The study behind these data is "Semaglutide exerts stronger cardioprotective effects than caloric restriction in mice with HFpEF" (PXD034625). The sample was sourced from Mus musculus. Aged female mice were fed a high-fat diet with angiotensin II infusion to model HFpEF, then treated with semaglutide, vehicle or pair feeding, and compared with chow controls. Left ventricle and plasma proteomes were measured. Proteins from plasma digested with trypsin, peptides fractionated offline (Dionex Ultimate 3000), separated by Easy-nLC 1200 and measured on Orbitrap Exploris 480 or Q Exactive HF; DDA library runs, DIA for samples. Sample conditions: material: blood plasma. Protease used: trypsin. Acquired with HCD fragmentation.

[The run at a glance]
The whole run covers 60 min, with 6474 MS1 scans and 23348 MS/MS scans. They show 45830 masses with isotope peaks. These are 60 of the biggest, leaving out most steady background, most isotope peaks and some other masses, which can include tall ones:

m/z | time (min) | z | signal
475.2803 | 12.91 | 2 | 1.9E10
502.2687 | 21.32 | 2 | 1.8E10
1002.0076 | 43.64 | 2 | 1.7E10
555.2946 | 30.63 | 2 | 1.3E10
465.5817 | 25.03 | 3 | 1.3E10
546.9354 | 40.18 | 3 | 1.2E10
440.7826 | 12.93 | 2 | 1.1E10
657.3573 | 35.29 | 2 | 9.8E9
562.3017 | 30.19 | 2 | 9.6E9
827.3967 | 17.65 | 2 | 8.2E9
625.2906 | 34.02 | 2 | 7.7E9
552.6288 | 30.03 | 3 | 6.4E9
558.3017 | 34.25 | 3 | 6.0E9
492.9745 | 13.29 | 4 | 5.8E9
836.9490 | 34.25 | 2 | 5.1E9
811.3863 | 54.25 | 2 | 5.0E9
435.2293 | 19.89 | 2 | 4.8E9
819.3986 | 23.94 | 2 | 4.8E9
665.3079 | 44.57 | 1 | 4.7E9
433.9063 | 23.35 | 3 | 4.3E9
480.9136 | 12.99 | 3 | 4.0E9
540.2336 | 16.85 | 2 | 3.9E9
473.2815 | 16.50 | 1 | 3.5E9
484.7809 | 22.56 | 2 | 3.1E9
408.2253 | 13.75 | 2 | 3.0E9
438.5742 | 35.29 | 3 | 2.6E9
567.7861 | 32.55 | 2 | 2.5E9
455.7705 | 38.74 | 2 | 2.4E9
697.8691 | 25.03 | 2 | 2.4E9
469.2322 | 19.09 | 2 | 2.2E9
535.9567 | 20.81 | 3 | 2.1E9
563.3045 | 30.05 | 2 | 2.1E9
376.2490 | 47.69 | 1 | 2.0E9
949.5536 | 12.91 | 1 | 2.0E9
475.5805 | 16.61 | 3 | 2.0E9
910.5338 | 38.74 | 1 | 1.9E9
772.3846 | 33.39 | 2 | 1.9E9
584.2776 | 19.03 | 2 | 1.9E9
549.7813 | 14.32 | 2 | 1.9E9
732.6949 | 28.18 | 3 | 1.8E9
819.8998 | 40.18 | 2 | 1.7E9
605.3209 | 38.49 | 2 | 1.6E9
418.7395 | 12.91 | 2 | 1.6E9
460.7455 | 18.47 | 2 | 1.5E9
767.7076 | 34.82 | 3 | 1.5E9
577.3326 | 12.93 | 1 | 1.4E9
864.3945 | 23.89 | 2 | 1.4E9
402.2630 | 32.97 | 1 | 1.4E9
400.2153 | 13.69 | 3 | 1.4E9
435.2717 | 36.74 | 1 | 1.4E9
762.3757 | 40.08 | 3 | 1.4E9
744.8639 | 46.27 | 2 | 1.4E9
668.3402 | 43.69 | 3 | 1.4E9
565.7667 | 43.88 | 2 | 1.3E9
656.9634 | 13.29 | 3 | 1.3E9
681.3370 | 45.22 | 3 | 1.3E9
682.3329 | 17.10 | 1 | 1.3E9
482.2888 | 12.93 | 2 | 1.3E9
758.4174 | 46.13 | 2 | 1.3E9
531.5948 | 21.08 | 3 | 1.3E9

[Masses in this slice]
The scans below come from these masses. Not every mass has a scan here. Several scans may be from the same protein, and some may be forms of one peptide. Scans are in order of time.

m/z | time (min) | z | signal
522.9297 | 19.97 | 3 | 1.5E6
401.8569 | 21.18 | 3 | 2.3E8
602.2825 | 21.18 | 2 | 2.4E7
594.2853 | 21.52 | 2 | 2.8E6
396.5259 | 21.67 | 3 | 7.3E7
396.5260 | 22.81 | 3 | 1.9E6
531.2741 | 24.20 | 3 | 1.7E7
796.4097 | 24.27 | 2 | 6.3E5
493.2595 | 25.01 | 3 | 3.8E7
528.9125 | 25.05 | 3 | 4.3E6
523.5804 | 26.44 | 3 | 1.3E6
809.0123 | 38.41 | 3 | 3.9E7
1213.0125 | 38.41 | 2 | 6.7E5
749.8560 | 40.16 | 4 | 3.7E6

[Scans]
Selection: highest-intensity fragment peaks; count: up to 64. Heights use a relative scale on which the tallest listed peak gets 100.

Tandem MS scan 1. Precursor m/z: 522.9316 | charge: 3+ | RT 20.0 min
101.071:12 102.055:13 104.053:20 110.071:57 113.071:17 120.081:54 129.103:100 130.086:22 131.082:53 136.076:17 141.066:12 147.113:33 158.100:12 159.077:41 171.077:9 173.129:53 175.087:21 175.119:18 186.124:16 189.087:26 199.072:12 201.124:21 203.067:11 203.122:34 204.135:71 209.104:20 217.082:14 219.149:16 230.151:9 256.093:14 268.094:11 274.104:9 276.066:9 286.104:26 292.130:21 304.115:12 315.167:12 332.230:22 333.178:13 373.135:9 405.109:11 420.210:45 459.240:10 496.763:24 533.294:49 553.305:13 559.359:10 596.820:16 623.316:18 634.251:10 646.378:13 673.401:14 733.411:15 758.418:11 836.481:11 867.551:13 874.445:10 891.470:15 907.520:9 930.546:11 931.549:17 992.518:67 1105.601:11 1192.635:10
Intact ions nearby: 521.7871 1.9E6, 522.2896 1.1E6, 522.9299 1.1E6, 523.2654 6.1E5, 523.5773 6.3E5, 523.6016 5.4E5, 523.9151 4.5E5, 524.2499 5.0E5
Ranked matches:
1) ASDTSITW[Dioxidation]NNLKGK, 90%
Labelled peaks: y1 (147.113) | y2 (204.135) | y3 (332.230) | y5 (559.359) | y6 (673.401) | y7 (891.470) | y8 (992.518) | y8++ (496.763) | y9 (1105.601) | y9++ (553.305) | y10 (1192.635) | y10++ (596.820) | b2 (159.077) | b3 (274.104) | y1-H2O (129.103) | y1-NH3 (130.086) | y2-H2O (186.124) | y7-NH3 (874.445) | b2-H2O (141.066) | b3-H2O (256.093) | a2 (131.082) | internal-SDT-H2O (286.104) | internal-SDT (304.115)

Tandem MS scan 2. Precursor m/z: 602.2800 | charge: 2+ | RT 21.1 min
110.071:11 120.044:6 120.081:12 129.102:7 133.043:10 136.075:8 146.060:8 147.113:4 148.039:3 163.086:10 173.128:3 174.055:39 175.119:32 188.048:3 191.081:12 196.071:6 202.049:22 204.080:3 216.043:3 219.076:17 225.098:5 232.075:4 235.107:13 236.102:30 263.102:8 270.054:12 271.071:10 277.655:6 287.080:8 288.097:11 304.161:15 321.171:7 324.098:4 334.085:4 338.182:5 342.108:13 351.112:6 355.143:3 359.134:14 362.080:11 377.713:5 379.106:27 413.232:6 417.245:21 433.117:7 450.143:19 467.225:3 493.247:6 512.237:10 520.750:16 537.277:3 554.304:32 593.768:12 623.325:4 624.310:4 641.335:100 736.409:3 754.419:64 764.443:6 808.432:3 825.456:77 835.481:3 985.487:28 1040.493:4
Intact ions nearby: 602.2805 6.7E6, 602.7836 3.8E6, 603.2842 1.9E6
Ranked matches:
1) W[Dioxidation]C[Carbamidomethyl]ALSHLER, 90%
Labelled peaks: y1 (175.119) | y2 (304.161) | y3 (417.245) | y4 (554.304) | y4++ (277.655) | y5 (641.335) | y5++ (321.171) | y6 (754.419) | y6++ (377.713) | y7 (825.456) | y7++ (413.232) | y8 (985.487) | y8++ (493.247) | b2 (379.106) | b3 (450.143) | y4-NH3 (537.277) | y5-H2O (623.325) | y5-NH3 (624.310) | y6-H2O (736.409) | y7-NH3 (808.432) | a1 (191.081) | a2 (351.112) | p-NH3++ (593.768) | internal-C[Carbamidomethyl]A-CO (204.080) | internal-SH (225.098) | internal-C[Carbamidomethyl]A (232.075) | internal-LSH (338.182) | internal-SHLE (467.225) | immonium H (110.071) | immonium C(cam) (133.043)

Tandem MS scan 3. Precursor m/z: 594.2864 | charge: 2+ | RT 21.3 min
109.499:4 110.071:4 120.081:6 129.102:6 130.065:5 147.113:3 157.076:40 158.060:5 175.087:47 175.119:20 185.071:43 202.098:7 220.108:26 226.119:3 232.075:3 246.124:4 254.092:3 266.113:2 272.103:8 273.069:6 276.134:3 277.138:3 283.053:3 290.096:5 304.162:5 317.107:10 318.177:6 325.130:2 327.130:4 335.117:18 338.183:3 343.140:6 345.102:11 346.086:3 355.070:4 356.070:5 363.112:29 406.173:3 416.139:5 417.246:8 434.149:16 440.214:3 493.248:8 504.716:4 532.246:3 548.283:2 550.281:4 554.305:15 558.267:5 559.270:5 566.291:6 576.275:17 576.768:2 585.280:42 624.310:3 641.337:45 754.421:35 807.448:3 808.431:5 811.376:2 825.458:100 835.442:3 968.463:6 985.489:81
Compared with scan 2, this peptide measures about 15.99 Da lighter. The peaks in common include scan 2's y2, y3, y4, y5, y6, y7, y8 and y8++. Moved by the same mass: that scan's b2 to 363.112, b3 to 434.149.
Ranked matches:
1) W[Oxidation]C[Carbamidomethyl]ALSHLER, 90%
Labelled peaks: y1 (175.119) | y2 (304.162) | y3 (417.246) | y4 (554.305) | y5 (641.337) | y6 (754.421) | y7 (825.458) | y8 (985.489) | y8++ (493.248) | b2 (363.112) | b3 (434.149) | y5-NH3 (624.310) | y7-H2O (807.448) | y7-NH3 (808.431) | y8-NH3 (968.463) | b2-H2O (345.102) | b3-H2O (416.139) | a1 (175.087) | a2 (335.117) | p-H2O++ (585.280) | internal-C[Carbamidomethyl]A (232.075) | internal-LSH (338.183) | immonium H (110.071)

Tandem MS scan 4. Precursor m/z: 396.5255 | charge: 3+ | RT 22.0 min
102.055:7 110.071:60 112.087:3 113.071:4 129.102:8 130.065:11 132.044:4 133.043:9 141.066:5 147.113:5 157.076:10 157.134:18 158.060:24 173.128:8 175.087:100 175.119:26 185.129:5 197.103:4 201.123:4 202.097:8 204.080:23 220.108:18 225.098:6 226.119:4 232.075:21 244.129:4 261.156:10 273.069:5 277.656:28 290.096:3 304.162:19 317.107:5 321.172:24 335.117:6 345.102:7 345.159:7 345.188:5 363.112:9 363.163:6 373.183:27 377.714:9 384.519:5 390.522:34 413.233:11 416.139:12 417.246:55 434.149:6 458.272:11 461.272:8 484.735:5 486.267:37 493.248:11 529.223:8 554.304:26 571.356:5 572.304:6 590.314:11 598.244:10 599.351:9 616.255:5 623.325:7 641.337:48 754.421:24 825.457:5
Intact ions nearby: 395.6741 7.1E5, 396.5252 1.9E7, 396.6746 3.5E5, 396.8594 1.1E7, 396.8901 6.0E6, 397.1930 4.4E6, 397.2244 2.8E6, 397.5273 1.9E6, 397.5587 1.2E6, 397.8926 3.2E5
Same neutral mass as scan 3, in a different charge state. Recurring here: scan 3's y1, y2, y3, y4, y5, y6, y7 and y8++.
Ranked matches:
1) W[Oxidation]C[Carbamidomethyl]ALSHLER, 90%
Labelled peaks: y1 (175.119) | y2 (304.162) | y3 (417.246) | y4 (554.304) | y4++ (277.656) | y5 (641.337) | y5++ (321.172) | y6 (754.421) | y6++ (377.714) | y7 (825.457) | y7++ (413.233) | y8++ (493.248) | b2 (363.112) | b3 (434.149) | y5-H2O (623.325) | y8-NH3++ (484.735) | b2-H2O (345.102) | b3-H2O (416.139) | b4-H2O (529.223) | b5-H2O (616.255) | a1 (175.087) | a2 (335.117) | p-H2O+++ (390.522) | internal-AL-CO (157.134) | internal-LS-CO (173.128) | internal-AL (185.129) | internal-SH-CO (197.103) | internal-LS (201.123) | internal-C[Carbamidomethyl]A-CO (204.080) | internal-SH (225.098) | internal-C[Carbamidomethyl]A (232.075) | internal-C[Carbamidomethyl]AL (345.159) | immonium E (102.055) | immonium H (110.071) | immonium R-NH3 (112.087) | immonium C(cam) (133.043)

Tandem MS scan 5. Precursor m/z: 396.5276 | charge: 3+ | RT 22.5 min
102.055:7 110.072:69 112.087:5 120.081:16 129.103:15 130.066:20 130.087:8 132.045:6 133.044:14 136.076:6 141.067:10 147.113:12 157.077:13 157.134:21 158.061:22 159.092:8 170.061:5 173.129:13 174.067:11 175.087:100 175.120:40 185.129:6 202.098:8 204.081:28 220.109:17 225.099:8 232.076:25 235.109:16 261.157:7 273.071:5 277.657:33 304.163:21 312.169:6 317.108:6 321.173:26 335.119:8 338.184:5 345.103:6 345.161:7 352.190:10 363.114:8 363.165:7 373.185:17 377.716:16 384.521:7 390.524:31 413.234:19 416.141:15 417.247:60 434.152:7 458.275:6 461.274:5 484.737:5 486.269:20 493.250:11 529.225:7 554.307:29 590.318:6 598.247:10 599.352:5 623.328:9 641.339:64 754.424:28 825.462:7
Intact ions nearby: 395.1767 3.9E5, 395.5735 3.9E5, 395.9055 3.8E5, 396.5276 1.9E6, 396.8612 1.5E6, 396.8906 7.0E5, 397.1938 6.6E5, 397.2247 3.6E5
Same neutral mass as scan 3, in a different charge state. Recurring here: scan 3's y1, y2, y3, y4, y5, y6, y7 and y8++.
Ranked matches:
1) W[Oxidation]C[Carbamidomethyl]ALSHLER, 90%
Labelled peaks: y1 (175.120) | y2 (304.163) | y3 (417.247) | y4 (554.307) | y4++ (277.657) | y5 (641.339) | y5++ (321.173) | y6 (754.424) | y6++ (377.716) | y7 (825.462) | y7++ (413.234) | y8++ (493.250) | b2 (363.114) | b3 (434.152) | y5-H2O (623.328) | y5-H2O++ (312.169) | y8-NH3++ (484.737) | b2-H2O (345.103) | b3-H2O (416.141) | b4-H2O (529.225) | a1 (175.087) | a2 (335.119) | p-H2O+++ (390.524) | internal-AL-CO (157.134) | internal-AL (185.129) | internal-C[Carbamidomethyl]A-CO (204.081) | internal-SH (225.099) | internal-C[Carbamidomethyl]A (232.076) | internal-LSH (338.184) | internal-C[Carbamidomethyl]AL (345.161) | immonium E (102.055) | immonium H (110.072) | immonium R-NH3 (112.087) | immonium C(cam) (133.044) | immonium W (159.092)

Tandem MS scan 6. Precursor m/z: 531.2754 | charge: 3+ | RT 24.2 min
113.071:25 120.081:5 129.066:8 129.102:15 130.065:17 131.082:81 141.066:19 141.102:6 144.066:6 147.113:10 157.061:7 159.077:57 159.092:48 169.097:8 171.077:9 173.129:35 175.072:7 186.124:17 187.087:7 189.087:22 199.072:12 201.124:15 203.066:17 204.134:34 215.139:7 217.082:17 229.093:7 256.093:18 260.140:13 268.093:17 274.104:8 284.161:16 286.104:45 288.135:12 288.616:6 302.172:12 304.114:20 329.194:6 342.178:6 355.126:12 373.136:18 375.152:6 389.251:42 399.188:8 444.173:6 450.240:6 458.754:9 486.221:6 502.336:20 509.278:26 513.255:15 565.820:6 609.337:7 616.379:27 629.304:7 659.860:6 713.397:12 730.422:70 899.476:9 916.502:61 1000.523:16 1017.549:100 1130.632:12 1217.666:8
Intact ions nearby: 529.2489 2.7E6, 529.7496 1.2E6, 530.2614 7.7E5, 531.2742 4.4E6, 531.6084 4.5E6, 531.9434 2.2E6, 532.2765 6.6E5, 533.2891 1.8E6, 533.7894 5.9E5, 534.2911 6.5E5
Compared with scan 1, the neutral mass is about 25.03 Da heavier. Recurring here: that scan's b2, b3, y1 and y2. Shifted by that mass, divided by the ion's charge: scan 1's y7 to 916.502, y8 to 1017.549, y8++ to 509.278, y9 to 1130.632, y9++ to 565.820.
Ranked matches:
1) ASDTSITWNNLK[Carbamidomethyl]GK, 90%
Labelled peaks: y1 (147.113) | y2 (204.134) | y3 (389.251) | y4 (502.336) | y5 (616.379) | y6 (730.422) | y7 (916.502) | y7++ (458.754) | y8 (1017.549) | y8++ (509.278) | y9 (1130.632) | y9++ (565.820) | y10 (1217.666) | y10++ (609.337) | y11++ (659.860) | b2 (159.077) | b3 (274.104) | b4 (375.152) | y1-H2O (129.102) | y2-H2O (186.124) | y6-NH3 (713.397) | y7-NH3 (899.476) | y7-NH3++ (450.240) | y8-NH3 (1000.523) | b2-H2O (141.066) | b3-H2O (256.093) | b5-H2O (444.173) | a2 (131.082) | internal-TS-H2O (171.077) | internal-SI-CO (173.129) | internal-SD-CO (175.072) | internal-TS (189.087) | internal-DT-H2O (199.072) | internal-SI (201.124) | internal-SD (203.066) | internal-IT (215.139) | internal-DT (217.082) | internal-NN (229.093) | internal-TW-CO (260.140) | internal-TSI-H2O (284.161) | internal-SDT-H2O (286.104) | internal-TW (288.135) | internal-TSI (302.172) | internal-SDT (304.114) | internal-NNL (342.178) | immonium W (159.092)

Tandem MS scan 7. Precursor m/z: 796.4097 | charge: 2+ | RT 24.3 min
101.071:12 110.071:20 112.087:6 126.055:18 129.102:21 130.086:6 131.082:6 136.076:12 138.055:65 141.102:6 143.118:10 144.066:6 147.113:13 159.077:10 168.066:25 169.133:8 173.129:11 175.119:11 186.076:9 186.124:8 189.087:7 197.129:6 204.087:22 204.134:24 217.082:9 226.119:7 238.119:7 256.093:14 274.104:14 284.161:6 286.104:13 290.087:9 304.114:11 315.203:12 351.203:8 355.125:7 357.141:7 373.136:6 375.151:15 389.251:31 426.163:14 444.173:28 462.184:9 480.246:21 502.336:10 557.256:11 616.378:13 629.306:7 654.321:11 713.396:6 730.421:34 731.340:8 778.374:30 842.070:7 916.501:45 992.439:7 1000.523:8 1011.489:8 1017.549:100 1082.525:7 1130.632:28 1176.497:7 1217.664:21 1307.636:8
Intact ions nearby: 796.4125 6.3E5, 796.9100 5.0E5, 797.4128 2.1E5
The same neutral mass as scan 6, at another charge and at about the same time. Shared peaks include that scan's y3, y4, y5, y6, y7, y8, y9 and y10.
Ranked matches:
1) ASDTSITWNNLK[Carbamidomethyl]GK, 90%
Labelled peaks: y1 (147.113) | y2 (204.134) | y3 (389.251) | y4 (502.336) | y5 (616.378) | y6 (730.421) | y7 (916.501) | y8 (1017.549) | y9 (1130.632) | y10 (1217.664) | b2 (159.077) | b3 (274.104) | b4 (375.151) | b5 (462.184) | y1-H2O (129.102) | y1-NH3 (130.086) | y2-H2O (186.124) | y6-NH3 (713.396) | y8-NH3 (1000.523) | b3-H2O (256.093) | b4-H2O (357.141) | b5-H2O (444.173) | b6-H2O (557.256) | a2 (131.082) | internal-TS (189.087) | internal-DT (217.082) | internal-SDT-H2O (286.104) | internal-SDT (304.114)

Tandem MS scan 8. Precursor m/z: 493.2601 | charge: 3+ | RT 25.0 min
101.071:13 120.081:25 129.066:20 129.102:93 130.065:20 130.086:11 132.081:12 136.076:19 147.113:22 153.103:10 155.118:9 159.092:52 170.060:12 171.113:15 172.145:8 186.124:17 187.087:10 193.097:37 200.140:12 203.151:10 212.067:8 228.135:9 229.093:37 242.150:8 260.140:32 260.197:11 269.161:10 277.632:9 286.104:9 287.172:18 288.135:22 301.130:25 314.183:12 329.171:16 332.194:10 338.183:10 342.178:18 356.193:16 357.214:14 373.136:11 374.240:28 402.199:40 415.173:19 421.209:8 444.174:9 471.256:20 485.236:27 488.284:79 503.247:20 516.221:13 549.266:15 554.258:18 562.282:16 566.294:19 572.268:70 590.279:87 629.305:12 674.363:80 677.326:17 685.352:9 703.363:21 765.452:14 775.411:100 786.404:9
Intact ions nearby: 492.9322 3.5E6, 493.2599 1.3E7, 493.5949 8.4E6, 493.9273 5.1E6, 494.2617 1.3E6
Ranked matches:
1) KASDTSITWNNLK, 99%
Labelled peaks: y1 (147.113) | y2 (260.197) | y3 (374.240) | y4 (488.284) | y5 (674.363) | y6 (775.411) | b2 (200.140) | b3 (287.172) | b4 (402.199) | b5 (503.247) | b6 (590.279) | b7 (703.363) | y1-H2O (129.102) | y1-NH3 (130.086) | y3-NH3 (357.214) | y4-NH3 (471.256) | y5-NH3++ (329.171) | b3-H2O (269.161) | b5-H2O (485.236) | b6-H2O (572.268) | b7-H2O (685.352) | b8-H2O (786.404) | a2 (172.145) | a6 (562.282) | internal-NL (228.135) | internal-NN (229.093) | internal-TW-CO (260.140) | internal-TW (288.135) | internal-WN (301.130) | internal-NNL (342.178) | internal-WNN (415.173) | internal-TWNN (516.221) | immonium W (159.092)

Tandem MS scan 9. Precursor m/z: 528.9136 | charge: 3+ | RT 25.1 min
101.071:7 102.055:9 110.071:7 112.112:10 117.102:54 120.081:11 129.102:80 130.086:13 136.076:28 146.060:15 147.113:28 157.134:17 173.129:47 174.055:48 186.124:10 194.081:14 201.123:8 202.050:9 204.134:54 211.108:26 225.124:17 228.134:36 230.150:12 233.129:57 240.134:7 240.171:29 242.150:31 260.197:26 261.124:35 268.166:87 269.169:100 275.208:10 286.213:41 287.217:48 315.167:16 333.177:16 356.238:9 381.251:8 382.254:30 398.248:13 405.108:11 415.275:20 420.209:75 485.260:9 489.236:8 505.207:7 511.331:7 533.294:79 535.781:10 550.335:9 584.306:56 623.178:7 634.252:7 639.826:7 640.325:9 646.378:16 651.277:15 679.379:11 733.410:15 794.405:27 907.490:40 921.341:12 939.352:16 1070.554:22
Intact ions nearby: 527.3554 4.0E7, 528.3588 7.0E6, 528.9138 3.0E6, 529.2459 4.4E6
Ranked matches:
1) TKC[Carbamidomethyl]DEW[Dioxidation]SIISEGK, 90%
Labelled peaks: y1 (147.113) | y2 (204.134) | y3 (333.177) | y4 (420.209) | y5 (533.294) | y6 (646.378) | y7 (733.410) | b2 (230.150) | b4 (505.207) | b5 (634.252) | b7 (939.352) | y1-H2O (129.102) | y1-NH3 (130.086) | y2-H2O (186.124) | y3-H2O (315.167) | b7-H2O (921.341) | internal-C[Carbamidomethyl]DE (405.108) | internal-C[Carbamidomethyl]DEW[Dioxidation] (623.178) | immonium E (102.055)

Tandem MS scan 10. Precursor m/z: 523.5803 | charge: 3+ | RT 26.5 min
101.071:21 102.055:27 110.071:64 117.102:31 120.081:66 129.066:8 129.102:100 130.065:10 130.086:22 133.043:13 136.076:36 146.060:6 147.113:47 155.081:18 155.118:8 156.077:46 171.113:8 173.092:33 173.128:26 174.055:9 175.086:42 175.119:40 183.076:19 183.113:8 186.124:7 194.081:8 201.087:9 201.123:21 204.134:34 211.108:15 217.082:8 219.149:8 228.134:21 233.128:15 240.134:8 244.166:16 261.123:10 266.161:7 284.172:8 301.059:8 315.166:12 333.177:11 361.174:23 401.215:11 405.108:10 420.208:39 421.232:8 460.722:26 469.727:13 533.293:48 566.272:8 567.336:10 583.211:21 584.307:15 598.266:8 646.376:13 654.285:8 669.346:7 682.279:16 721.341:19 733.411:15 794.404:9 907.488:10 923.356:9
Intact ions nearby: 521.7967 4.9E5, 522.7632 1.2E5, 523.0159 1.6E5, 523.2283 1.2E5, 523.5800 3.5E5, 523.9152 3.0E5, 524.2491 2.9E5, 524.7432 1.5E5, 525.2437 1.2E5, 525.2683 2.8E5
Relative to scan 9, the neutral mass is about 16.00 Da lighter. The peaks in common include that scan's y1, y2, y3, y4, y5, y6 and y7. Shifted by that mass: that scan's b7 to 923.356.
Ranked matches:
1) TKC[Carbamidomethyl]DEW[Oxidation]SIISEGK, 60%
Labelled peaks: y1 (147.113) | y2 (204.134) | y3 (333.177) | y4 (420.208) | y5 (533.293) | y6 (646.376) | y7 (733.411) | b7 (923.356) | y1-H2O (129.102) | y1-NH3 (130.086) | y2-H2O (186.124) | y3-H2O (315.166) | immonium E (102.055) | immonium C(cam) (133.043)

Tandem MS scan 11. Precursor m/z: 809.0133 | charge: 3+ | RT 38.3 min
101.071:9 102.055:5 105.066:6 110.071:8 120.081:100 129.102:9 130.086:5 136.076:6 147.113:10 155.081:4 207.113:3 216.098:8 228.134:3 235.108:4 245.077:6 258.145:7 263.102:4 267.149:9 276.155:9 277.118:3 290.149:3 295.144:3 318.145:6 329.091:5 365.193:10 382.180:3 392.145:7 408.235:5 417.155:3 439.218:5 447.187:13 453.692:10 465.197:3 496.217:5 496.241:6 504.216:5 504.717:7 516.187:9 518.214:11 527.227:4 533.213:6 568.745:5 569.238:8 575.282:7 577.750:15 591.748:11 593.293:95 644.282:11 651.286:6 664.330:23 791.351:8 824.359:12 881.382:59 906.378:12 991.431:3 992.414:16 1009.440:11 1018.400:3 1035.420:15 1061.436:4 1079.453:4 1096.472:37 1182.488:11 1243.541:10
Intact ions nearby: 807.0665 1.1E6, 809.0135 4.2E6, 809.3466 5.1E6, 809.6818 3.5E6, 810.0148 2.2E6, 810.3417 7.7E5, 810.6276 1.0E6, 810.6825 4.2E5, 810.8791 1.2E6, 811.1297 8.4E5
Ranked matches:
1) INHC[Trioxidation]KFDEFFSQGC[Carbamidomethyl]APGYEK, 85%
Labelled peaks: y1 (147.113) | y2 (276.155) | y3 (439.218) | y4 (496.241) | y5 (593.293) | y6 (664.330) | y7 (824.359) | y8 (881.382) | y9 (1009.440) | y10 (1096.472) | y11 (1243.541) | b2 (228.134) | b3 (365.193) | b4 (516.187) | b5 (644.282) | b6 (791.351) | b7 (906.378) | b7++ (453.692) | b8 (1035.420) | b8++ (518.214) | b9 (1182.488) | b9++ (591.748) | y1-H2O (129.102) | y1-NH3 (130.086) | y2-H2O (258.145) | y5-H2O (575.282) | y9-H2O (991.431) | y9-NH3 (992.414) | y9-H2O++ (496.217) | y10-NH3 (1079.453) | b8-NH3 (1018.400) | internal-PG (155.081) | internal-FS-CO (207.113) | internal-SQ (216.098) | internal-FS (235.108) | internal-DE (245.077) | internal-FD (263.102) | internal-FF-CO (267.149) | internal-EF (277.118) | internal-FF (295.144) | internal-PGY (318.145) | internal-FDE (392.145) | internal-HC[Trioxidation]K (417.155) | internal-PGYE (447.187) | immonium Q (101.071) | immonium E (102.055) | immonium H (110.071) | immonium F (120.081) | immonium Y (136.076)

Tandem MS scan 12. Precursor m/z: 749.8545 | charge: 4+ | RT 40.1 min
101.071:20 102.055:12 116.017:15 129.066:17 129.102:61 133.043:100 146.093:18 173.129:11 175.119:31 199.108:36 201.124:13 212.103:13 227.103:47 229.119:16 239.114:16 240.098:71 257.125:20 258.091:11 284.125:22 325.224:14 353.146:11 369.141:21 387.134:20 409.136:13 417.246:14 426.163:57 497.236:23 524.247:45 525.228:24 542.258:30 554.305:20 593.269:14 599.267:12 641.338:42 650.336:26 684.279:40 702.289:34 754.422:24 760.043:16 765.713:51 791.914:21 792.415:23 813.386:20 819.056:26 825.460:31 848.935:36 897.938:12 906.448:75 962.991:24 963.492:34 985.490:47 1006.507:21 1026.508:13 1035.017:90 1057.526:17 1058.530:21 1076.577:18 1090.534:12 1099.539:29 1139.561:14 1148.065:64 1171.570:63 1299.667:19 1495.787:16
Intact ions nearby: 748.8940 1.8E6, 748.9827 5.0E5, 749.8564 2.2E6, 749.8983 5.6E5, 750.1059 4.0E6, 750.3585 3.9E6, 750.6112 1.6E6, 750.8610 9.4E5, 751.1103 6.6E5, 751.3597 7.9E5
Against scan 2, the neutral mass is about 1792.84 Da heavier. Recurring here: scan 2's y1, y3, y4, y5, y6, y7 and y8.
Ranked matches:
1) QQEGVC[Carbamidomethyl]PEGSIDNSPVKWC[Carbamidomethyl]ALSHLER, 99%
Labelled peaks: y1 (175.119) | y3 (417.246) | y4 (554.305) | y5 (641.338) | y6 (754.422) | y7 (825.460) | y8 (985.490) | y9 (1171.570) | y10 (1299.667) | y10++ (650.336) | y12 (1495.787) | y13++ (791.914) | y14++ (848.935) | y15++ (906.448) | y16++ (962.991) | y17++ (1006.507) | y18++ (1035.017) | y19++ (1099.539) | y20++ (1148.065) | y20+++ (765.713) | y21+++ (819.056) | b2 (257.125) | b5 (542.258) | b6 (702.289) | y15-NH3++ (897.938) | y18-NH3++ (1026.508) | y19-H2O++ (1090.534) | y20-NH3++ (1139.561) | b2-H2O (239.114) | b2-NH3 (240.098) | b3-NH3 (369.141) | b4-NH3 (426.163) | b5-H2O (524.247) | b5-NH3 (525.228) | b6-H2O (684.279) | a1 (101.071) | internal-SI-CO (173.129) | internal-PE-CO (199.108) | internal-SI (201.124) | internal-PE (227.103) | internal-ID (229.119) | internal-C[Carbamidomethyl]P (258.091) | internal-PEG (284.125) | internal-PVK (325.224) | internal-C[Carbamidomethyl]PE (387.134) | internal-PEGSID (599.267) | immonium E (102.055) | immonium C(cam) (133.043) | y13++ M+1 (792.415) | y16++ M+1 (963.492)

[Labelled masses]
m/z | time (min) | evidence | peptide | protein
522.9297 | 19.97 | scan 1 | ASDTSITW[Dioxidation]NNLKGK | Tf
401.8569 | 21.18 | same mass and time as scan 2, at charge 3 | W[Dioxidation]C[Carbamidomethyl]ALSHLER | Tf
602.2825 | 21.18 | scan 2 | W[Dioxidation]C[Carbamidomethyl]ALSHLER | Tf
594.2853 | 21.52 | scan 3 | W[Oxidation]C[Carbamidomethyl]ALSHLER | Tf
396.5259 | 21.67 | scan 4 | W[Oxidation]C[Carbamidomethyl]ALSHLER | Tf
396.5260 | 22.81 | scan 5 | W[Oxidation]C[Carbamidomethyl]ALSHLER | Tf
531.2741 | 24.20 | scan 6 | ASDTSITWNNLK[Carbamidomethyl]GK | Tf
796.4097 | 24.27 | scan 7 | ASDTSITWNNLK[Carbamidomethyl]GK | Tf
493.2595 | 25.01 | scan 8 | KASDTSITWNNLK | Tf
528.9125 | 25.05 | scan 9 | TKC[Carbamidomethyl]DEW[Dioxidation]SIISEGK | Tf
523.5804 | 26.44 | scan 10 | TKC[Carbamidomethyl]DEW[Oxidation]SIISEGK (uncertain) | Tf, if the peptide is right
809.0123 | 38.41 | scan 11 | INHC[Trioxidation]KFDEFFSQGC[Carbamidomethyl]APGYEK | Tf
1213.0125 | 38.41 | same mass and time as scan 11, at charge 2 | INHC[Trioxidation]KFDEFFSQGC[Carbamidomethyl]APGYEK | Tf
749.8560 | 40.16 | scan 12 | QQEGVC[Carbamidomethyl]PEGSIDNSPVKWC[Carbamidomethyl]ALSHLER | Tf

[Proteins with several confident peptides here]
- Scans 1, 2, 3, 4, 5, 6, 7, 8, 9, 11 and 12: 6 peptides of Serotransferrin (Tf, Q921I1). These scans cover residues 345-383, 455-469 and 493-512 of its 697 residues. Scan 10 may belong here too.